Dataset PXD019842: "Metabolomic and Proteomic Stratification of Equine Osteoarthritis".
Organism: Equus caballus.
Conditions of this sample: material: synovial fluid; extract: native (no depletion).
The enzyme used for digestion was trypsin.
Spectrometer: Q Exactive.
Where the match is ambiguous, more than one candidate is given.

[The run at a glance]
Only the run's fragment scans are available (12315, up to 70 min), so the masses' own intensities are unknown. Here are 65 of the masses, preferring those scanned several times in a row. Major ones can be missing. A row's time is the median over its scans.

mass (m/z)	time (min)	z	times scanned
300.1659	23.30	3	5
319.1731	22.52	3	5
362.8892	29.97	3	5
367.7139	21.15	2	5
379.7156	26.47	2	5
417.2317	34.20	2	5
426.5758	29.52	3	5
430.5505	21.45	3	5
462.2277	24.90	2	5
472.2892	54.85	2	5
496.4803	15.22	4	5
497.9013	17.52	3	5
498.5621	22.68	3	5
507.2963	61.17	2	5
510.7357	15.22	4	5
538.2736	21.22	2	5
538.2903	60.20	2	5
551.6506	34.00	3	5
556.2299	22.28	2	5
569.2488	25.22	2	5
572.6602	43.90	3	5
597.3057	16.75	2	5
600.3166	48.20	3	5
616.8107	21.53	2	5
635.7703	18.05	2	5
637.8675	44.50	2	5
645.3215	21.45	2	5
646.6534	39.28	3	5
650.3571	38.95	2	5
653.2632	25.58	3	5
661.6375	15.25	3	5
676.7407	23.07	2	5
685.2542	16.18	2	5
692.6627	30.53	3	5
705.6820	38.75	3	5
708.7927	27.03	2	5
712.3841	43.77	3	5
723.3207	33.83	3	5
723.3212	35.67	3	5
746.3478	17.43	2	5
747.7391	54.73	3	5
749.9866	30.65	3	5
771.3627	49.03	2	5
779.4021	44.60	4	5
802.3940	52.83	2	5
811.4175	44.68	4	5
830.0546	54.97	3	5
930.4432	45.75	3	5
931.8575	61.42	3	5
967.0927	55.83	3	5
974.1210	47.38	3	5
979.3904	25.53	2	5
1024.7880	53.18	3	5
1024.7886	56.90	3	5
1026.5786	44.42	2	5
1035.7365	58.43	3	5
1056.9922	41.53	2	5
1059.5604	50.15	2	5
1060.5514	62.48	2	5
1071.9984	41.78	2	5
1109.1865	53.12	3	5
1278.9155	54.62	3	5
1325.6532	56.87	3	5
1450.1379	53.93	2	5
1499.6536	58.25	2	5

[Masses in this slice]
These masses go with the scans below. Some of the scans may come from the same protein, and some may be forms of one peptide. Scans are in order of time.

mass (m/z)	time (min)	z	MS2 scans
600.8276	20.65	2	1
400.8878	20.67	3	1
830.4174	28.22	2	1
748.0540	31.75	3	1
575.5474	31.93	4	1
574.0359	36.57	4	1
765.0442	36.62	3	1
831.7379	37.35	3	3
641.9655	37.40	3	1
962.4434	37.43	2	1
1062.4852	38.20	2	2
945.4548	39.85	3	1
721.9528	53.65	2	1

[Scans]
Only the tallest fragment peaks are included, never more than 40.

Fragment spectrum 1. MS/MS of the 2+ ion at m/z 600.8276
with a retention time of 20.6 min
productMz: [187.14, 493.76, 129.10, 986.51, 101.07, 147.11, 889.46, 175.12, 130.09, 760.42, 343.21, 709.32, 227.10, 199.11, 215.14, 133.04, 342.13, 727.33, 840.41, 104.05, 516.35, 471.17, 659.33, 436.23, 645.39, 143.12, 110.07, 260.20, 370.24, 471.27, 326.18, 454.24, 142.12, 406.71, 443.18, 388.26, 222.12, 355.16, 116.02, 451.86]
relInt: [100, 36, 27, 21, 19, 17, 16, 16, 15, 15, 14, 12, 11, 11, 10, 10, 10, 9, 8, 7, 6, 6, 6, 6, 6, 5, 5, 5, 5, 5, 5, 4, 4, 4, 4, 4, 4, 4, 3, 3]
Proposed peptides: {"TLPEDEKQIK": 0.99}
Protein: Albumin (ALB, P35747)
Ions assigned: 187.14 is a2, 493.76 is y8 2+, 129.10 is y1-H2O, 986.51 is y8, 101.07 is immonium Q, 147.11 is y1, 889.46 is y7, 130.09 is y1-NH3, 760.42 is y6, 227.10 is PE internal, 199.11 is PE-CO internal, 215.14 is b2, 342.13 is PED internal, 727.33 is PEDEKQ internal, 516.35 is y4, 471.17 is PEDE internal, 436.23 is y7-H2O 2+, 645.39 is y5, 260.20 is y2, 370.24 is y3-H2O, 388.26 is y3

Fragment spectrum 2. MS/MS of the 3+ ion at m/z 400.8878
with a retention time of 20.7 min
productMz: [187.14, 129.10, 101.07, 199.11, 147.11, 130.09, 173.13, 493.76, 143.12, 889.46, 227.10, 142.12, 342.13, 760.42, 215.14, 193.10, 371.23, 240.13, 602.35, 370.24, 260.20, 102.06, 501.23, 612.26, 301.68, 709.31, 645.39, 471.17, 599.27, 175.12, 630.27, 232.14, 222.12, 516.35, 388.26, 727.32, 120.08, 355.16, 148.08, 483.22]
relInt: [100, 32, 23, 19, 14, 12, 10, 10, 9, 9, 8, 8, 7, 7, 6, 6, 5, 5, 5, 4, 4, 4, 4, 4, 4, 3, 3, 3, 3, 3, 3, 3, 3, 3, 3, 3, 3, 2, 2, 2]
The same neutral mass as scan 1, at another charge and at about the same time. Recurring here: scan 1's y1, y2, y3, y4, y5, y6, y7 and y8 2+.
Proposed peptides: {"TLPEDEKQIK": 0.99}
Protein: Albumin (ALB, P35747)
Ions assigned: 187.14 is a2, 129.10 is y1-H2O, 101.07 is immonium Q, 199.11 is PE-CO internal, 147.11 is y1, 130.09 is y1-NH3, 493.76 is y8 2+, 889.46 is y7, 227.10 is PE internal, 342.13 is PED internal, 760.42 is y6, 215.14 is b2, 371.23 is y3-NH3, 370.24 is y3-H2O, 260.20 is y2, 102.06 is immonium E, 501.23 is DEKQ internal, 645.39 is y5, 471.17 is PEDE internal, 599.27 is PEDEK internal, 516.35 is y4, 388.26 is y3, 727.32 is PEDEKQ internal

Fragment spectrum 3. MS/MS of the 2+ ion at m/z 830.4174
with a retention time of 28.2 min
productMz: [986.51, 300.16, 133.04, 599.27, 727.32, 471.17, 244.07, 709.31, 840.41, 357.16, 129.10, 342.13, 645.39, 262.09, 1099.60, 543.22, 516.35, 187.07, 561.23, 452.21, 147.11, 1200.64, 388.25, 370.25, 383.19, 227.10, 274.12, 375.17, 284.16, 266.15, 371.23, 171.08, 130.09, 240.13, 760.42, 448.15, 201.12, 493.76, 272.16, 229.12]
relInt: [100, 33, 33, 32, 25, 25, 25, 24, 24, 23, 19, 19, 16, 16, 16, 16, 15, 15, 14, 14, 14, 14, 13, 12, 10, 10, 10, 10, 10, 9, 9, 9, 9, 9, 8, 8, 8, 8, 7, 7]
Against scan 2, the neutral mass is about 459.18 Da heavier. Recurring here: that scan's y1, y3, y4, y5, y6 and y8 2+.
Proposed peptides: {"ADIC[Carbamidomethyl]TLPEDEKQIK": 0.99}
Protein: Albumin (ALB, P35747)
Ions assigned: 986.51 is y8, 300.16 is b3, 133.04 is immonium C(cam), 599.27 is PEDEK internal, 727.32 is PEDEKQ internal, 471.17 is PEDE internal, 244.07 is C[Carbamidomethyl]T-H2O internal, 357.16 is IC[Carbamidomethyl]T-H2O internal, 129.10 is y1-H2O, 342.13 is PED internal, 645.39 is y5, 262.09 is C[Carbamidomethyl]T internal, 1099.60 is y9, 543.22 is b5-H2O, 516.35 is y4, 187.07 is b2, 561.23 is b5, 147.11 is y1, 1200.64 is y10, 388.25 is y3, 370.25 is y3-H2O, 227.10 is PE internal, 274.12 is IC[Carbamidomethyl] internal, 375.17 is IC[Carbamidomethyl]T internal, 371.23 is y3-NH3, 130.09 is y1-NH3, 760.42 is y6, 201.12 is DI-CO internal, 493.76 is y8 2+, 272.16 is a3, 229.12 is DI internal

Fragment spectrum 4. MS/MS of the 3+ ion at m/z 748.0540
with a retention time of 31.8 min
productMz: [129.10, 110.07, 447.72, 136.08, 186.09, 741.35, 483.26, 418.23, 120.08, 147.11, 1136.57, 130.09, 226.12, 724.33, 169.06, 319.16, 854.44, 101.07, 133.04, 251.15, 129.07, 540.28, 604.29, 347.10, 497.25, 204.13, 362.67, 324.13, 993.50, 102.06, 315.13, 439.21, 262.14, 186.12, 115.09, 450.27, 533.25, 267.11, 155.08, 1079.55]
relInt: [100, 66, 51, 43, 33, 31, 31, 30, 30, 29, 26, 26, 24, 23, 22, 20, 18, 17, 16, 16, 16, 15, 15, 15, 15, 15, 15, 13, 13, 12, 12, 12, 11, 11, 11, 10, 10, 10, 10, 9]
Proposed peptides: {"KAEEEHLGVLGPQLHADVGDK": 0.99}
Protein: Ceruloplasmin (CP, F6PQ46)
Ions assigned: 129.10 is y1-H2O, 110.07 is immonium H, 447.72 is b8 2+, 741.35 is y7, 418.23 is y4, 147.11 is y1, 1136.57 is y11, 130.09 is y1-NH3, 226.12 is PQ internal, 724.33 is b6, 319.16 is y3, 854.44 is y8, 101.07 is immonium Q, 251.15 is HL internal, 540.28 is y10 2+, 604.29 is y6, 497.25 is b9 2+, 362.67 is b6 2+, 324.13 is HAD internal, 993.50 is b9, 102.06 is immonium E, 439.21 is b8-NH3 2+, 262.14 is y2, 533.25 is y5, 267.11 is EH internal, 155.08 is GP internal, 1079.55 is y10

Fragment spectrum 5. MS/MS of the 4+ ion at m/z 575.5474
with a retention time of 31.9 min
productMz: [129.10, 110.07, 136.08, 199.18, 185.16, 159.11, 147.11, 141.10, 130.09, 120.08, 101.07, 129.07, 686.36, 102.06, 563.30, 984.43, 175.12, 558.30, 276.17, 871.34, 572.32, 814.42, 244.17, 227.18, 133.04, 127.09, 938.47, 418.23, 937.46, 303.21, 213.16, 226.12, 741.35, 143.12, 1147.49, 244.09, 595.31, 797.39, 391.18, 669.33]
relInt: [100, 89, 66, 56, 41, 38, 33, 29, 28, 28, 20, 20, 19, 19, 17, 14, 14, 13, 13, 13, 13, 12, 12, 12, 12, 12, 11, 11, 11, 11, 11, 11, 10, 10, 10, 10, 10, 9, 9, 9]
Proposed peptides: {"KAEEEH[Carbamidomethyl]LGVLGPQLHADVGDK": 0.15, "KAEEE[Carbamidomethyl]HLGVLGPQLHADVGDK": 0.05, "KAEE[Carbamidomethyl]EHLGVLGPQLHADVGDK": 0.05, "KAE[Carbamidomethyl]EEHLGVLGPQLHADVGDK": 0.05}
The peaks do not settle the modification site.
Protein: Ceruloplasmin (CP, F6PQ46), if the peptide is right
Ions assigned (top candidate): 129.10 is y1-H2O, 110.07 is immonium H, 147.11 is y1, 130.09 is y1-NH3, 101.07 is immonium Q, 102.06 is immonium E, 418.23 is y4, 741.35 is y7, 391.18 is b6 2+

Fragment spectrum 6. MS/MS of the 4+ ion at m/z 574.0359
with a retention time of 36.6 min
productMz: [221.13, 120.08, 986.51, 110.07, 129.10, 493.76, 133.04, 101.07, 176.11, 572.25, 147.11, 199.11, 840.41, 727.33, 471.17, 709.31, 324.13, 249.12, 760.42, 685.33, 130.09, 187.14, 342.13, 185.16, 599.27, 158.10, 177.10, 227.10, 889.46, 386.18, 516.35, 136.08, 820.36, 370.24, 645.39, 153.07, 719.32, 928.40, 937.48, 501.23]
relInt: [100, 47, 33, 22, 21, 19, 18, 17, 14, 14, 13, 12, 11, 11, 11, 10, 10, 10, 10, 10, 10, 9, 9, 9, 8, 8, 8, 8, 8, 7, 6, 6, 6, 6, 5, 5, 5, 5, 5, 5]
Against scan 3, this peptide measures about 633.29 Da heavier. Recurring here: that scan's y1, y4, y5, y6, y8 and y8 2+. Shifted by that mass: that scan's b2 to 820.36 (b7 here).
Proposed peptides: {"TFTFHADIC[Carbamidomethyl]TLPEDEKQIK": 0.90}
Protein: Albumin (ALB, P35747)
Ions assigned: 221.13 is a2, 120.08 is immonium F, 986.51 is y8, 110.07 is immonium H, 129.10 is y1-H2O, 493.76 is y8 2+, 133.04 is immonium C(cam), 101.07 is immonium Q, 147.11 is y1, 199.11 is PE-CO internal, 727.33 is PEDEKQ internal, 471.17 is PEDE internal, 324.13 is HAD internal, 249.12 is b2, 760.42 is y6, 130.09 is y1-NH3, 342.13 is PED internal, 599.27 is PEDEK internal, 227.10 is PE internal, 889.46 is y7, 386.18 is TFH internal, 516.35 is y4, 820.36 is b7, 370.24 is y3-H2O, 645.39 is y5, 501.23 is DEKQ internal

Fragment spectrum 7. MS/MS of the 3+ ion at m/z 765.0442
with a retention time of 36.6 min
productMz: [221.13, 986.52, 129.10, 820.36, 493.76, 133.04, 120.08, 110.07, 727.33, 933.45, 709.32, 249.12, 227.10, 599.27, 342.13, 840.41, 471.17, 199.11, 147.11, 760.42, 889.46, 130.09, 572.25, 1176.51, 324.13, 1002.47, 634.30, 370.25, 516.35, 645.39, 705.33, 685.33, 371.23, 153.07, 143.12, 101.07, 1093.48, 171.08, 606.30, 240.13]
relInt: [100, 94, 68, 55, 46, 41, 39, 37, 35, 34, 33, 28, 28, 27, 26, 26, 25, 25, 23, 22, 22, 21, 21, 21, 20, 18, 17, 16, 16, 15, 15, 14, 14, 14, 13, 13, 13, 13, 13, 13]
The same neutral mass as scan 6, at another charge and at about the same time. The peaks in common include scan 6's b7, y1, y4, y5, y6, y7, y8 and y8 2+.
Proposed peptides: {"TFTFHADIC[Carbamidomethyl]TLPEDEKQIK": 0.99}
Protein: Albumin (ALB, P35747)
Ions assigned: 221.13 is a2, 986.52 is y8, 129.10 is y1-H2O, 820.36 is b7, 493.76 is y8 2+, 133.04 is immonium C(cam), 120.08 is immonium F, 110.07 is immonium H, 727.33 is PEDEKQ internal, 933.45 is b8, 249.12 is b2, 227.10 is PE internal, 599.27 is PEDEK internal, 342.13 is PED internal, 471.17 is PEDE internal, 199.11 is PE-CO internal, 147.11 is y1, 760.42 is y6, 889.46 is y7, 130.09 is y1-NH3, 1176.51 is b10-H2O, 324.13 is HAD internal, 634.30 is b5, 370.25 is y3-H2O, 516.35 is y4, 645.39 is y5, 705.33 is b6, 371.23 is y3-NH3, 101.07 is immonium Q, 1093.48 is b9, 606.30 is a5

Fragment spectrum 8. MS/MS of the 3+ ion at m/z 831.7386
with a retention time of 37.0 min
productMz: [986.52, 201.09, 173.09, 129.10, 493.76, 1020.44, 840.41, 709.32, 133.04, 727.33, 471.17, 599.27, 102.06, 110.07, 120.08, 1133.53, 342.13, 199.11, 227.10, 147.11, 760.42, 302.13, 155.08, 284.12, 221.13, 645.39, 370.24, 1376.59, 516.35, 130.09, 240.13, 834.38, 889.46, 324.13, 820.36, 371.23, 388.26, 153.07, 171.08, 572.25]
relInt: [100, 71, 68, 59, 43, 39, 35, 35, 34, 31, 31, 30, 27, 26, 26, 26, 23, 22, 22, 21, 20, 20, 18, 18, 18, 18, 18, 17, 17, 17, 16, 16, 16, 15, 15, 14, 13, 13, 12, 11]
Compared with scan 6, this peptide measures about 200.08 Da heavier. Shared peaks include scan 6's y1, y4, y5, y6, y7, y8 and y8 2+. Shifted by that mass: that scan's b7 to 1020.44 (b9 here).
Proposed peptides: {"AETFTFHADIC[Carbamidomethyl]TLPEDEKQIK": 0.99}
Protein: Albumin (ALB, P35747)
Ions assigned: 986.52 is y8, 201.09 is b2, 173.09 is a2, 129.10 is y1-H2O, 493.76 is y8 2+, 1020.44 is b9, 133.04 is immonium C(cam), 727.33 is PEDEKQ internal, 471.17 is PEDE internal, 599.27 is PEDEK internal, 102.06 is immonium E, 110.07 is immonium H, 120.08 is immonium F, 1133.53 is b10, 342.13 is PED internal, 199.11 is PE-CO internal, 227.10 is PE internal, 147.11 is y1, 760.42 is y6, 302.13 is b3, 284.12 is b3-H2O, 645.39 is y5, 370.24 is y3-H2O, 1376.59 is b12-H2O, 516.35 is y4, 130.09 is y1-NH3, 834.38 is b7, 889.46 is y7, 324.13 is HAD internal, 371.23 is y3-NH3, 388.26 is y3

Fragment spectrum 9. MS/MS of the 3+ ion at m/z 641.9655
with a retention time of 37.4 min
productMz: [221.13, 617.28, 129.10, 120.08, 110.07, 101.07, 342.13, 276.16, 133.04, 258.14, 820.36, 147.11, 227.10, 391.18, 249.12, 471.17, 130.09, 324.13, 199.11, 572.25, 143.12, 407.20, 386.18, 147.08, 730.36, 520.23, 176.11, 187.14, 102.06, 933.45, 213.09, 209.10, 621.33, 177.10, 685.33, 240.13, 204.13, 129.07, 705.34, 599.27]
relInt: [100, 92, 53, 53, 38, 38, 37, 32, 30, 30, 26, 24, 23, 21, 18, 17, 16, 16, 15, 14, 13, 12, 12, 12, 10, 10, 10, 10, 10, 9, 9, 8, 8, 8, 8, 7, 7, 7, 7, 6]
Against scan 7, the neutral mass is about 369.24 Da lighter. Recurring here: scan 7's b2, b6, b7, b8 and y1. Shifted by that mass: scan 7's y5 to 276.16 (y2 here), y6 to 391.18 (y3 here), y7 to 520.23 (y4 here), y8 to 617.28 (y5 here).
Proposed peptides: {"TFTFHADIC[Carbamidomethyl]TLPEDEK": 0.99}
Protein: Albumin (ALB, P35747)
Ions assigned: 221.13 is a2, 617.28 is y5, 129.10 is y1-H2O, 120.08 is immonium F, 110.07 is immonium H, 342.13 is PED internal, 276.16 is y2, 133.04 is immonium C(cam), 258.14 is y2-H2O, 820.36 is b7, 147.11 is y1, 227.10 is PE internal, 391.18 is y3, 249.12 is b2, 471.17 is PEDE internal, 130.09 is y1-NH3, 324.13 is HAD internal, 199.11 is PE-CO internal, 386.18 is TFH internal, 730.36 is y6, 520.23 is y4, 102.06 is immonium E, 933.45 is b8, 209.10 is HA internal, 705.34 is b6, 599.27 is y5-H2O

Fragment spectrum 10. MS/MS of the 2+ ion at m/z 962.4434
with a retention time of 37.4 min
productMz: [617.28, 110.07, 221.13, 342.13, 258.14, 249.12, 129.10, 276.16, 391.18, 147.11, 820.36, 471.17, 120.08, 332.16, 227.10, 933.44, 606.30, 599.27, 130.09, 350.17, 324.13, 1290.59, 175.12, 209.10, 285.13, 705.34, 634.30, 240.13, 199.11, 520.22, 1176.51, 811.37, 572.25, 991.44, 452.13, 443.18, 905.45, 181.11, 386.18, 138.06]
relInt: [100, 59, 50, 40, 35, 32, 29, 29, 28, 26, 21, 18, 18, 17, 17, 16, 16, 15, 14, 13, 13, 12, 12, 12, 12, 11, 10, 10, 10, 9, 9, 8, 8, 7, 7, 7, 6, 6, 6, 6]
Same neutral mass as scan 9, at another charge and at about the same time. The peaks in common include that scan's b6, b7, b8, y1, y2, y3, y4 and y5.
Proposed peptides: {"TFTFHADIC[Carbamidomethyl]TLPEDEK": 0.99}
Protein: Albumin (ALB, P35747)
Ions assigned: 617.28 is y5, 110.07 is immonium H, 221.13 is a2, 342.13 is PED internal, 258.14 is y2-H2O, 249.12 is b2, 129.10 is y1-H2O, 276.16 is y2, 391.18 is y3, 147.11 is y1, 820.36 is b7, 471.17 is PEDE internal, 120.08 is immonium F, 332.16 is b3-H2O, 227.10 is PE internal, 933.44 is b8, 606.30 is a5, 599.27 is y5-H2O, 130.09 is y1-NH3, 350.17 is b3, 324.13 is HAD internal, 1290.59 is y11, 209.10 is HA internal, 285.13 is FH internal, 705.34 is b6, 634.30 is b5, 199.11 is PE-CO internal, 520.22 is y4, 1176.51 is b10-H2O, 991.44 is y8, 905.45 is a8, 181.11 is HA-CO internal, 386.18 is TFH internal

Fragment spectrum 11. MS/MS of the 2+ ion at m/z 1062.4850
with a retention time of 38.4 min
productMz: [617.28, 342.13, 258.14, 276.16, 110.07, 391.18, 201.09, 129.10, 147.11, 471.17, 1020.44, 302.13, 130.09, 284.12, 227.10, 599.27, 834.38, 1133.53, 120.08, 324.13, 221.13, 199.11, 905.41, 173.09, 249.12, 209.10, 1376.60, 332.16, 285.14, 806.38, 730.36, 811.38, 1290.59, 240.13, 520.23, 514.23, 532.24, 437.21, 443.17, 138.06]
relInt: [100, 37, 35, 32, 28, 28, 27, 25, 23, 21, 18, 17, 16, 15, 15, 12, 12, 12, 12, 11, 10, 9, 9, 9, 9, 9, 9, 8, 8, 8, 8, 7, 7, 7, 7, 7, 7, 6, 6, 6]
Relative to scan 9, this peptide measures about 200.08 Da heavier. The peaks in common include that scan's y1, y2, y3, y4, y5 and y6. Shifted by that mass: that scan's b6 to 905.41 (b8 here), b7 to 1020.44 (b9 here), b8 to 1133.53 (b10 here).
Proposed peptides: {"AETFTFHADIC[Carbamidomethyl]TLPEDEK": 0.99}
Protein: Albumin (ALB, P35747)
Ions assigned: 617.28 is y5, 342.13 is PED internal, 258.14 is y2-H2O, 276.16 is y2, 110.07 is immonium H, 391.18 is y3, 201.09 is b2, 129.10 is y1-H2O, 147.11 is y1, 471.17 is PEDE internal, 1020.44 is b9, 302.13 is b3, 130.09 is y1-NH3, 284.12 is b3-H2O, 227.10 is PE internal, 599.27 is y5-H2O, 834.38 is b7, 1133.53 is b10, 120.08 is immonium F, 324.13 is HAD internal, 221.13 is TF-CO internal, 199.11 is PE-CO internal, 905.41 is b8, 173.09 is a2, 249.12 is TF internal, 209.10 is HA internal, 1376.60 is b12-H2O, 285.14 is FH internal, 806.38 is a7, 730.36 is y6, 1290.59 is y11, 520.23 is y4, 532.24 is b5-H2O, 437.21 is HADI internal

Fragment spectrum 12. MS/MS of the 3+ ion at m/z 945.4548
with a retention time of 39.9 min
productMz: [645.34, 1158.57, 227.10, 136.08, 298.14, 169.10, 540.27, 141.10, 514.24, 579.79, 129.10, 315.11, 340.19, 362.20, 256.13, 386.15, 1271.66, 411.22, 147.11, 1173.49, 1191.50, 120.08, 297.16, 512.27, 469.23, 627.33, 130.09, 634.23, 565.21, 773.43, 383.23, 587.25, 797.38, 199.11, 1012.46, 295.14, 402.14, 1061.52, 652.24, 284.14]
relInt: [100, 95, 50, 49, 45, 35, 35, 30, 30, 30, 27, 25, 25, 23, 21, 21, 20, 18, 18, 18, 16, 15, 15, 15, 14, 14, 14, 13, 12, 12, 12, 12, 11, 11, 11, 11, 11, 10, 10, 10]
Proposed peptides: {"APELEPSGC[Carbamidomethyl]YSVSSVLPGC[Carbamidomethyl]AKPWSQK": 0.90}
Protein: Ig-like domain-containing protein (H9GZV1)
Ions assigned: 645.34 is y5, 1158.57 is y10, 227.10 is PE internal, 136.08 is immonium Y, 298.14 is b3, 169.10 is b2, 540.27 is b5, 141.10 is a2, 514.24 is PGC[Carbamidomethyl]AK internal, 579.79 is y10 2+, 129.10 is y1-H2O, 315.11 is PGC[Carbamidomethyl] internal, 340.19 is PEL internal, 362.20 is y3, 386.15 is PGC[Carbamidomethyl]A internal, 1271.66 is y11, 411.22 is b4, 147.11 is y1, 1173.49 is b11-H2O, 1191.50 is b11, 512.27 is a5, 469.23 is PELE internal, 627.33 is y5-H2O, 130.09 is y1-NH3, 565.21 is PSGC[Carbamidomethyl]Y internal, 773.43 is y6, 383.23 is a4, 199.11 is PE-CO internal, 402.14 is PSGC[Carbamidomethyl] internal, 1061.52 is y9, 652.24 is PSGC[Carbamidomethyl]YS internal, 284.14 is PW internal

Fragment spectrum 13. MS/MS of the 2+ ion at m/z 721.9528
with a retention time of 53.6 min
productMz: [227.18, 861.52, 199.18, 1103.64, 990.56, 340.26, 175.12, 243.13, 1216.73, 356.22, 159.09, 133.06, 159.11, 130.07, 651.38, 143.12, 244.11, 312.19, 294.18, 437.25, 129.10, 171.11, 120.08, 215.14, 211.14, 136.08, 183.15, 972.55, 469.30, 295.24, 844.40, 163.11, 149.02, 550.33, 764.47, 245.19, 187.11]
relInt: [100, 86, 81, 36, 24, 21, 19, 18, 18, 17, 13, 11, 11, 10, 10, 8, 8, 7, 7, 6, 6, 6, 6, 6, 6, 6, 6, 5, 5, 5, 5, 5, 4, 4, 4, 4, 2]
Proposed peptides: {"LLILEPLTLYVR": 0.99}
Protein: Lipid-binding serum glycoprotein N-terminal domain-containing protein (LOC111769984, A0A9L0SGN5)
Ions assigned: 227.18 is b2, 861.52 is y7, 199.18 is a2, 1103.64 is y9, 990.56 is y8, 340.26 is b3, 175.12 is y1, 243.13 is LE internal, 1216.73 is y10, 356.22 is ILE internal, 651.38 is y5, 312.19 is PLT internal, 294.18 is PLT-H2O internal, 437.25 is y3, 215.14 is LT internal, 211.14 is PL internal, 136.08 is immonium Y, 183.15 is PL-CO internal, 972.55 is y8-H2O, 469.30 is LILE internal, 550.33 is y4, 764.47 is y6

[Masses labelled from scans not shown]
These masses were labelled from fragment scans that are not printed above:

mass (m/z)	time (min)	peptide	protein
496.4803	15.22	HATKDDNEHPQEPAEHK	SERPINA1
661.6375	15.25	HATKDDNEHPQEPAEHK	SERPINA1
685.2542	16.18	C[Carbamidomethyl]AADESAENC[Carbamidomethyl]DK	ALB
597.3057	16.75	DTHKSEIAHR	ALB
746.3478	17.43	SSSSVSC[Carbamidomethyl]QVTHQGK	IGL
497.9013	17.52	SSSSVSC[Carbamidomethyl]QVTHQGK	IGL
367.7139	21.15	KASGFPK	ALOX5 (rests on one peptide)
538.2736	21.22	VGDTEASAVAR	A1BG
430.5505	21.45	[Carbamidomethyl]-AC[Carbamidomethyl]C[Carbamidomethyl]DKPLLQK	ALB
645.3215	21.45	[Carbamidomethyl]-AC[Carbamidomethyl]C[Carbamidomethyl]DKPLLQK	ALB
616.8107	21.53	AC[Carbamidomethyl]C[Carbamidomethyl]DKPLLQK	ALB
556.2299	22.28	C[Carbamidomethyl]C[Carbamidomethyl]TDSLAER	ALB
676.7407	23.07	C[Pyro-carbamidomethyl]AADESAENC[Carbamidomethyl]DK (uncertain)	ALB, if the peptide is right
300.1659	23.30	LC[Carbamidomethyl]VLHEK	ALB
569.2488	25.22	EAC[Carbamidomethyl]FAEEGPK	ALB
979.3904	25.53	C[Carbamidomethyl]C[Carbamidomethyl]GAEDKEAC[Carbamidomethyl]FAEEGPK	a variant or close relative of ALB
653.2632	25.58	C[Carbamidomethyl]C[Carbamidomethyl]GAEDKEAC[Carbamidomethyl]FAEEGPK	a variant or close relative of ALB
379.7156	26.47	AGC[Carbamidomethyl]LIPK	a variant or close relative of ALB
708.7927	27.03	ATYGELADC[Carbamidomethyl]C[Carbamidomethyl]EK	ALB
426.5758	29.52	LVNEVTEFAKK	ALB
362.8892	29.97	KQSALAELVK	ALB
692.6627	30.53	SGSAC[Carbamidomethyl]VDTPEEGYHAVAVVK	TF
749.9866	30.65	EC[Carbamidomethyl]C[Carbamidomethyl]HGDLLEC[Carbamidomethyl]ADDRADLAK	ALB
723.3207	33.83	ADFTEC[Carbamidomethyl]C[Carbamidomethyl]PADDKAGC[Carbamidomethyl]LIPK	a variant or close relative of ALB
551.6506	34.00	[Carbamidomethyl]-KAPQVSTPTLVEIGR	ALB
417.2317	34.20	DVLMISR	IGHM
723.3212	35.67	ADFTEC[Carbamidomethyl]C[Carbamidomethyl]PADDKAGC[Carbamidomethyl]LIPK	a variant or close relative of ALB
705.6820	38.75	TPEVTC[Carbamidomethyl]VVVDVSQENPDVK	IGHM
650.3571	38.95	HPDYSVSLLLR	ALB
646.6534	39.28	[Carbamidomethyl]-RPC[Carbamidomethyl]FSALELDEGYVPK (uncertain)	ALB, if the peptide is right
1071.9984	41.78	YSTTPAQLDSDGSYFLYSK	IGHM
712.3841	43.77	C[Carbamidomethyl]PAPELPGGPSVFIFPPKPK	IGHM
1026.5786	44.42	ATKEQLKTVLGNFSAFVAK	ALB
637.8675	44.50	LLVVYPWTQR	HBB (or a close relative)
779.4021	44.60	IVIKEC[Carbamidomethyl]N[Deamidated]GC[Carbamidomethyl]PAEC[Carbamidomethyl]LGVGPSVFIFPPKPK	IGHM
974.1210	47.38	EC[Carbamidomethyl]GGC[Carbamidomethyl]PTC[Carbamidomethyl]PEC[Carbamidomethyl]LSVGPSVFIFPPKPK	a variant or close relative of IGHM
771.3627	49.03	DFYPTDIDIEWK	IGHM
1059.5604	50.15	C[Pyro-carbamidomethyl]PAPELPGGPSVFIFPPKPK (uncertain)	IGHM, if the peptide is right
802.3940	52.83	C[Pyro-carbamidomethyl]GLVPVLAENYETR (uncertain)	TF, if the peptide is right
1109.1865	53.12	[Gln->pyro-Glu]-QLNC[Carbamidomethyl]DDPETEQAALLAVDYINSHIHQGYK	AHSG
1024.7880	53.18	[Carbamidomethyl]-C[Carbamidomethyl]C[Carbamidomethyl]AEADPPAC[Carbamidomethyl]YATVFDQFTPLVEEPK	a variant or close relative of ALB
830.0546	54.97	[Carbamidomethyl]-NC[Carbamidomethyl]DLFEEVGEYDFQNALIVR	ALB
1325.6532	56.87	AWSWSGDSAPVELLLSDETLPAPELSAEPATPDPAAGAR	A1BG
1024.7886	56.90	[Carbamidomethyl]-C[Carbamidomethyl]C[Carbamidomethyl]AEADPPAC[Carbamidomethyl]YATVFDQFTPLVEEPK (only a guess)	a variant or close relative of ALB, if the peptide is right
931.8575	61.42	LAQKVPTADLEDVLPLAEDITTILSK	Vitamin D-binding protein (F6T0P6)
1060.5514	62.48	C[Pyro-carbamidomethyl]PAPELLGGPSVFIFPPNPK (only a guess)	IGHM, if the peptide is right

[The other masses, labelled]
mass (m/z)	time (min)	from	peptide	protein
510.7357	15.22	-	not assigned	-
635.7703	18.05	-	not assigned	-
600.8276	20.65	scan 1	TLPEDEKQIK	ALB
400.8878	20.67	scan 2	TLPEDEKQIK	ALB
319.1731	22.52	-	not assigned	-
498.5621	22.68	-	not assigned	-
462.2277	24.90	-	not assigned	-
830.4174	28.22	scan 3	ADIC[Carbamidomethyl]TLPEDEKQIK	ALB
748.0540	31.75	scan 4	KAEEEHLGVLGPQLHADVGDK	Ceruloplasmin (F6PQ46)
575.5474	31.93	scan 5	KAEEEH[Carbamidomethyl]LGVLGPQLHADVGDK (only a guess)	Ceruloplasmin (F6PQ46), if the peptide is right
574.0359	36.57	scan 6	TFTFHADIC[Carbamidomethyl]TLPEDEKQIK	ALB
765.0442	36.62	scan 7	TFTFHADIC[Carbamidomethyl]TLPEDEKQIK	ALB
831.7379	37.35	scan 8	AETFTFHADIC[Carbamidomethyl]TLPEDEKQIK	ALB
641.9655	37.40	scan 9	TFTFHADIC[Carbamidomethyl]TLPEDEK	ALB
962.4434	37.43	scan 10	TFTFHADIC[Carbamidomethyl]TLPEDEK	ALB
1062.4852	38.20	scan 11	AETFTFHADIC[Carbamidomethyl]TLPEDEK	ALB
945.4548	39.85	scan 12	APELEPSGC[Carbamidomethyl]YSVSSVLPGC[Carbamidomethyl]AKPWSQK	Ig-like domain-containing protein (H9GZV1)
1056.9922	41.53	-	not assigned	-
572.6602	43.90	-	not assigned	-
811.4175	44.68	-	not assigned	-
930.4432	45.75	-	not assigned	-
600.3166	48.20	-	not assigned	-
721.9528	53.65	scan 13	LLILEPLTLYVR	Lipid-binding serum glycoprotein N-terminal domain-containing protein (A0A9L0SGN5)
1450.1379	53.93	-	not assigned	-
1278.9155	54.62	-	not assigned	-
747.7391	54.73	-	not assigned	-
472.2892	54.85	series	probably an ethoxylated polymer, in a series 44.026 Da apart in neutral mass	-
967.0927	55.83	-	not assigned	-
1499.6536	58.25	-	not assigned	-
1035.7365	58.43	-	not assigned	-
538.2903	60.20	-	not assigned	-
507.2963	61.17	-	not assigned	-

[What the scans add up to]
- Scans 1, 2, 3, 6, 7, 8, 9, 10 and 11: 6 peptides of Albumin (ALB, P35747). These scans cover residues 527-547 of its 607 residues.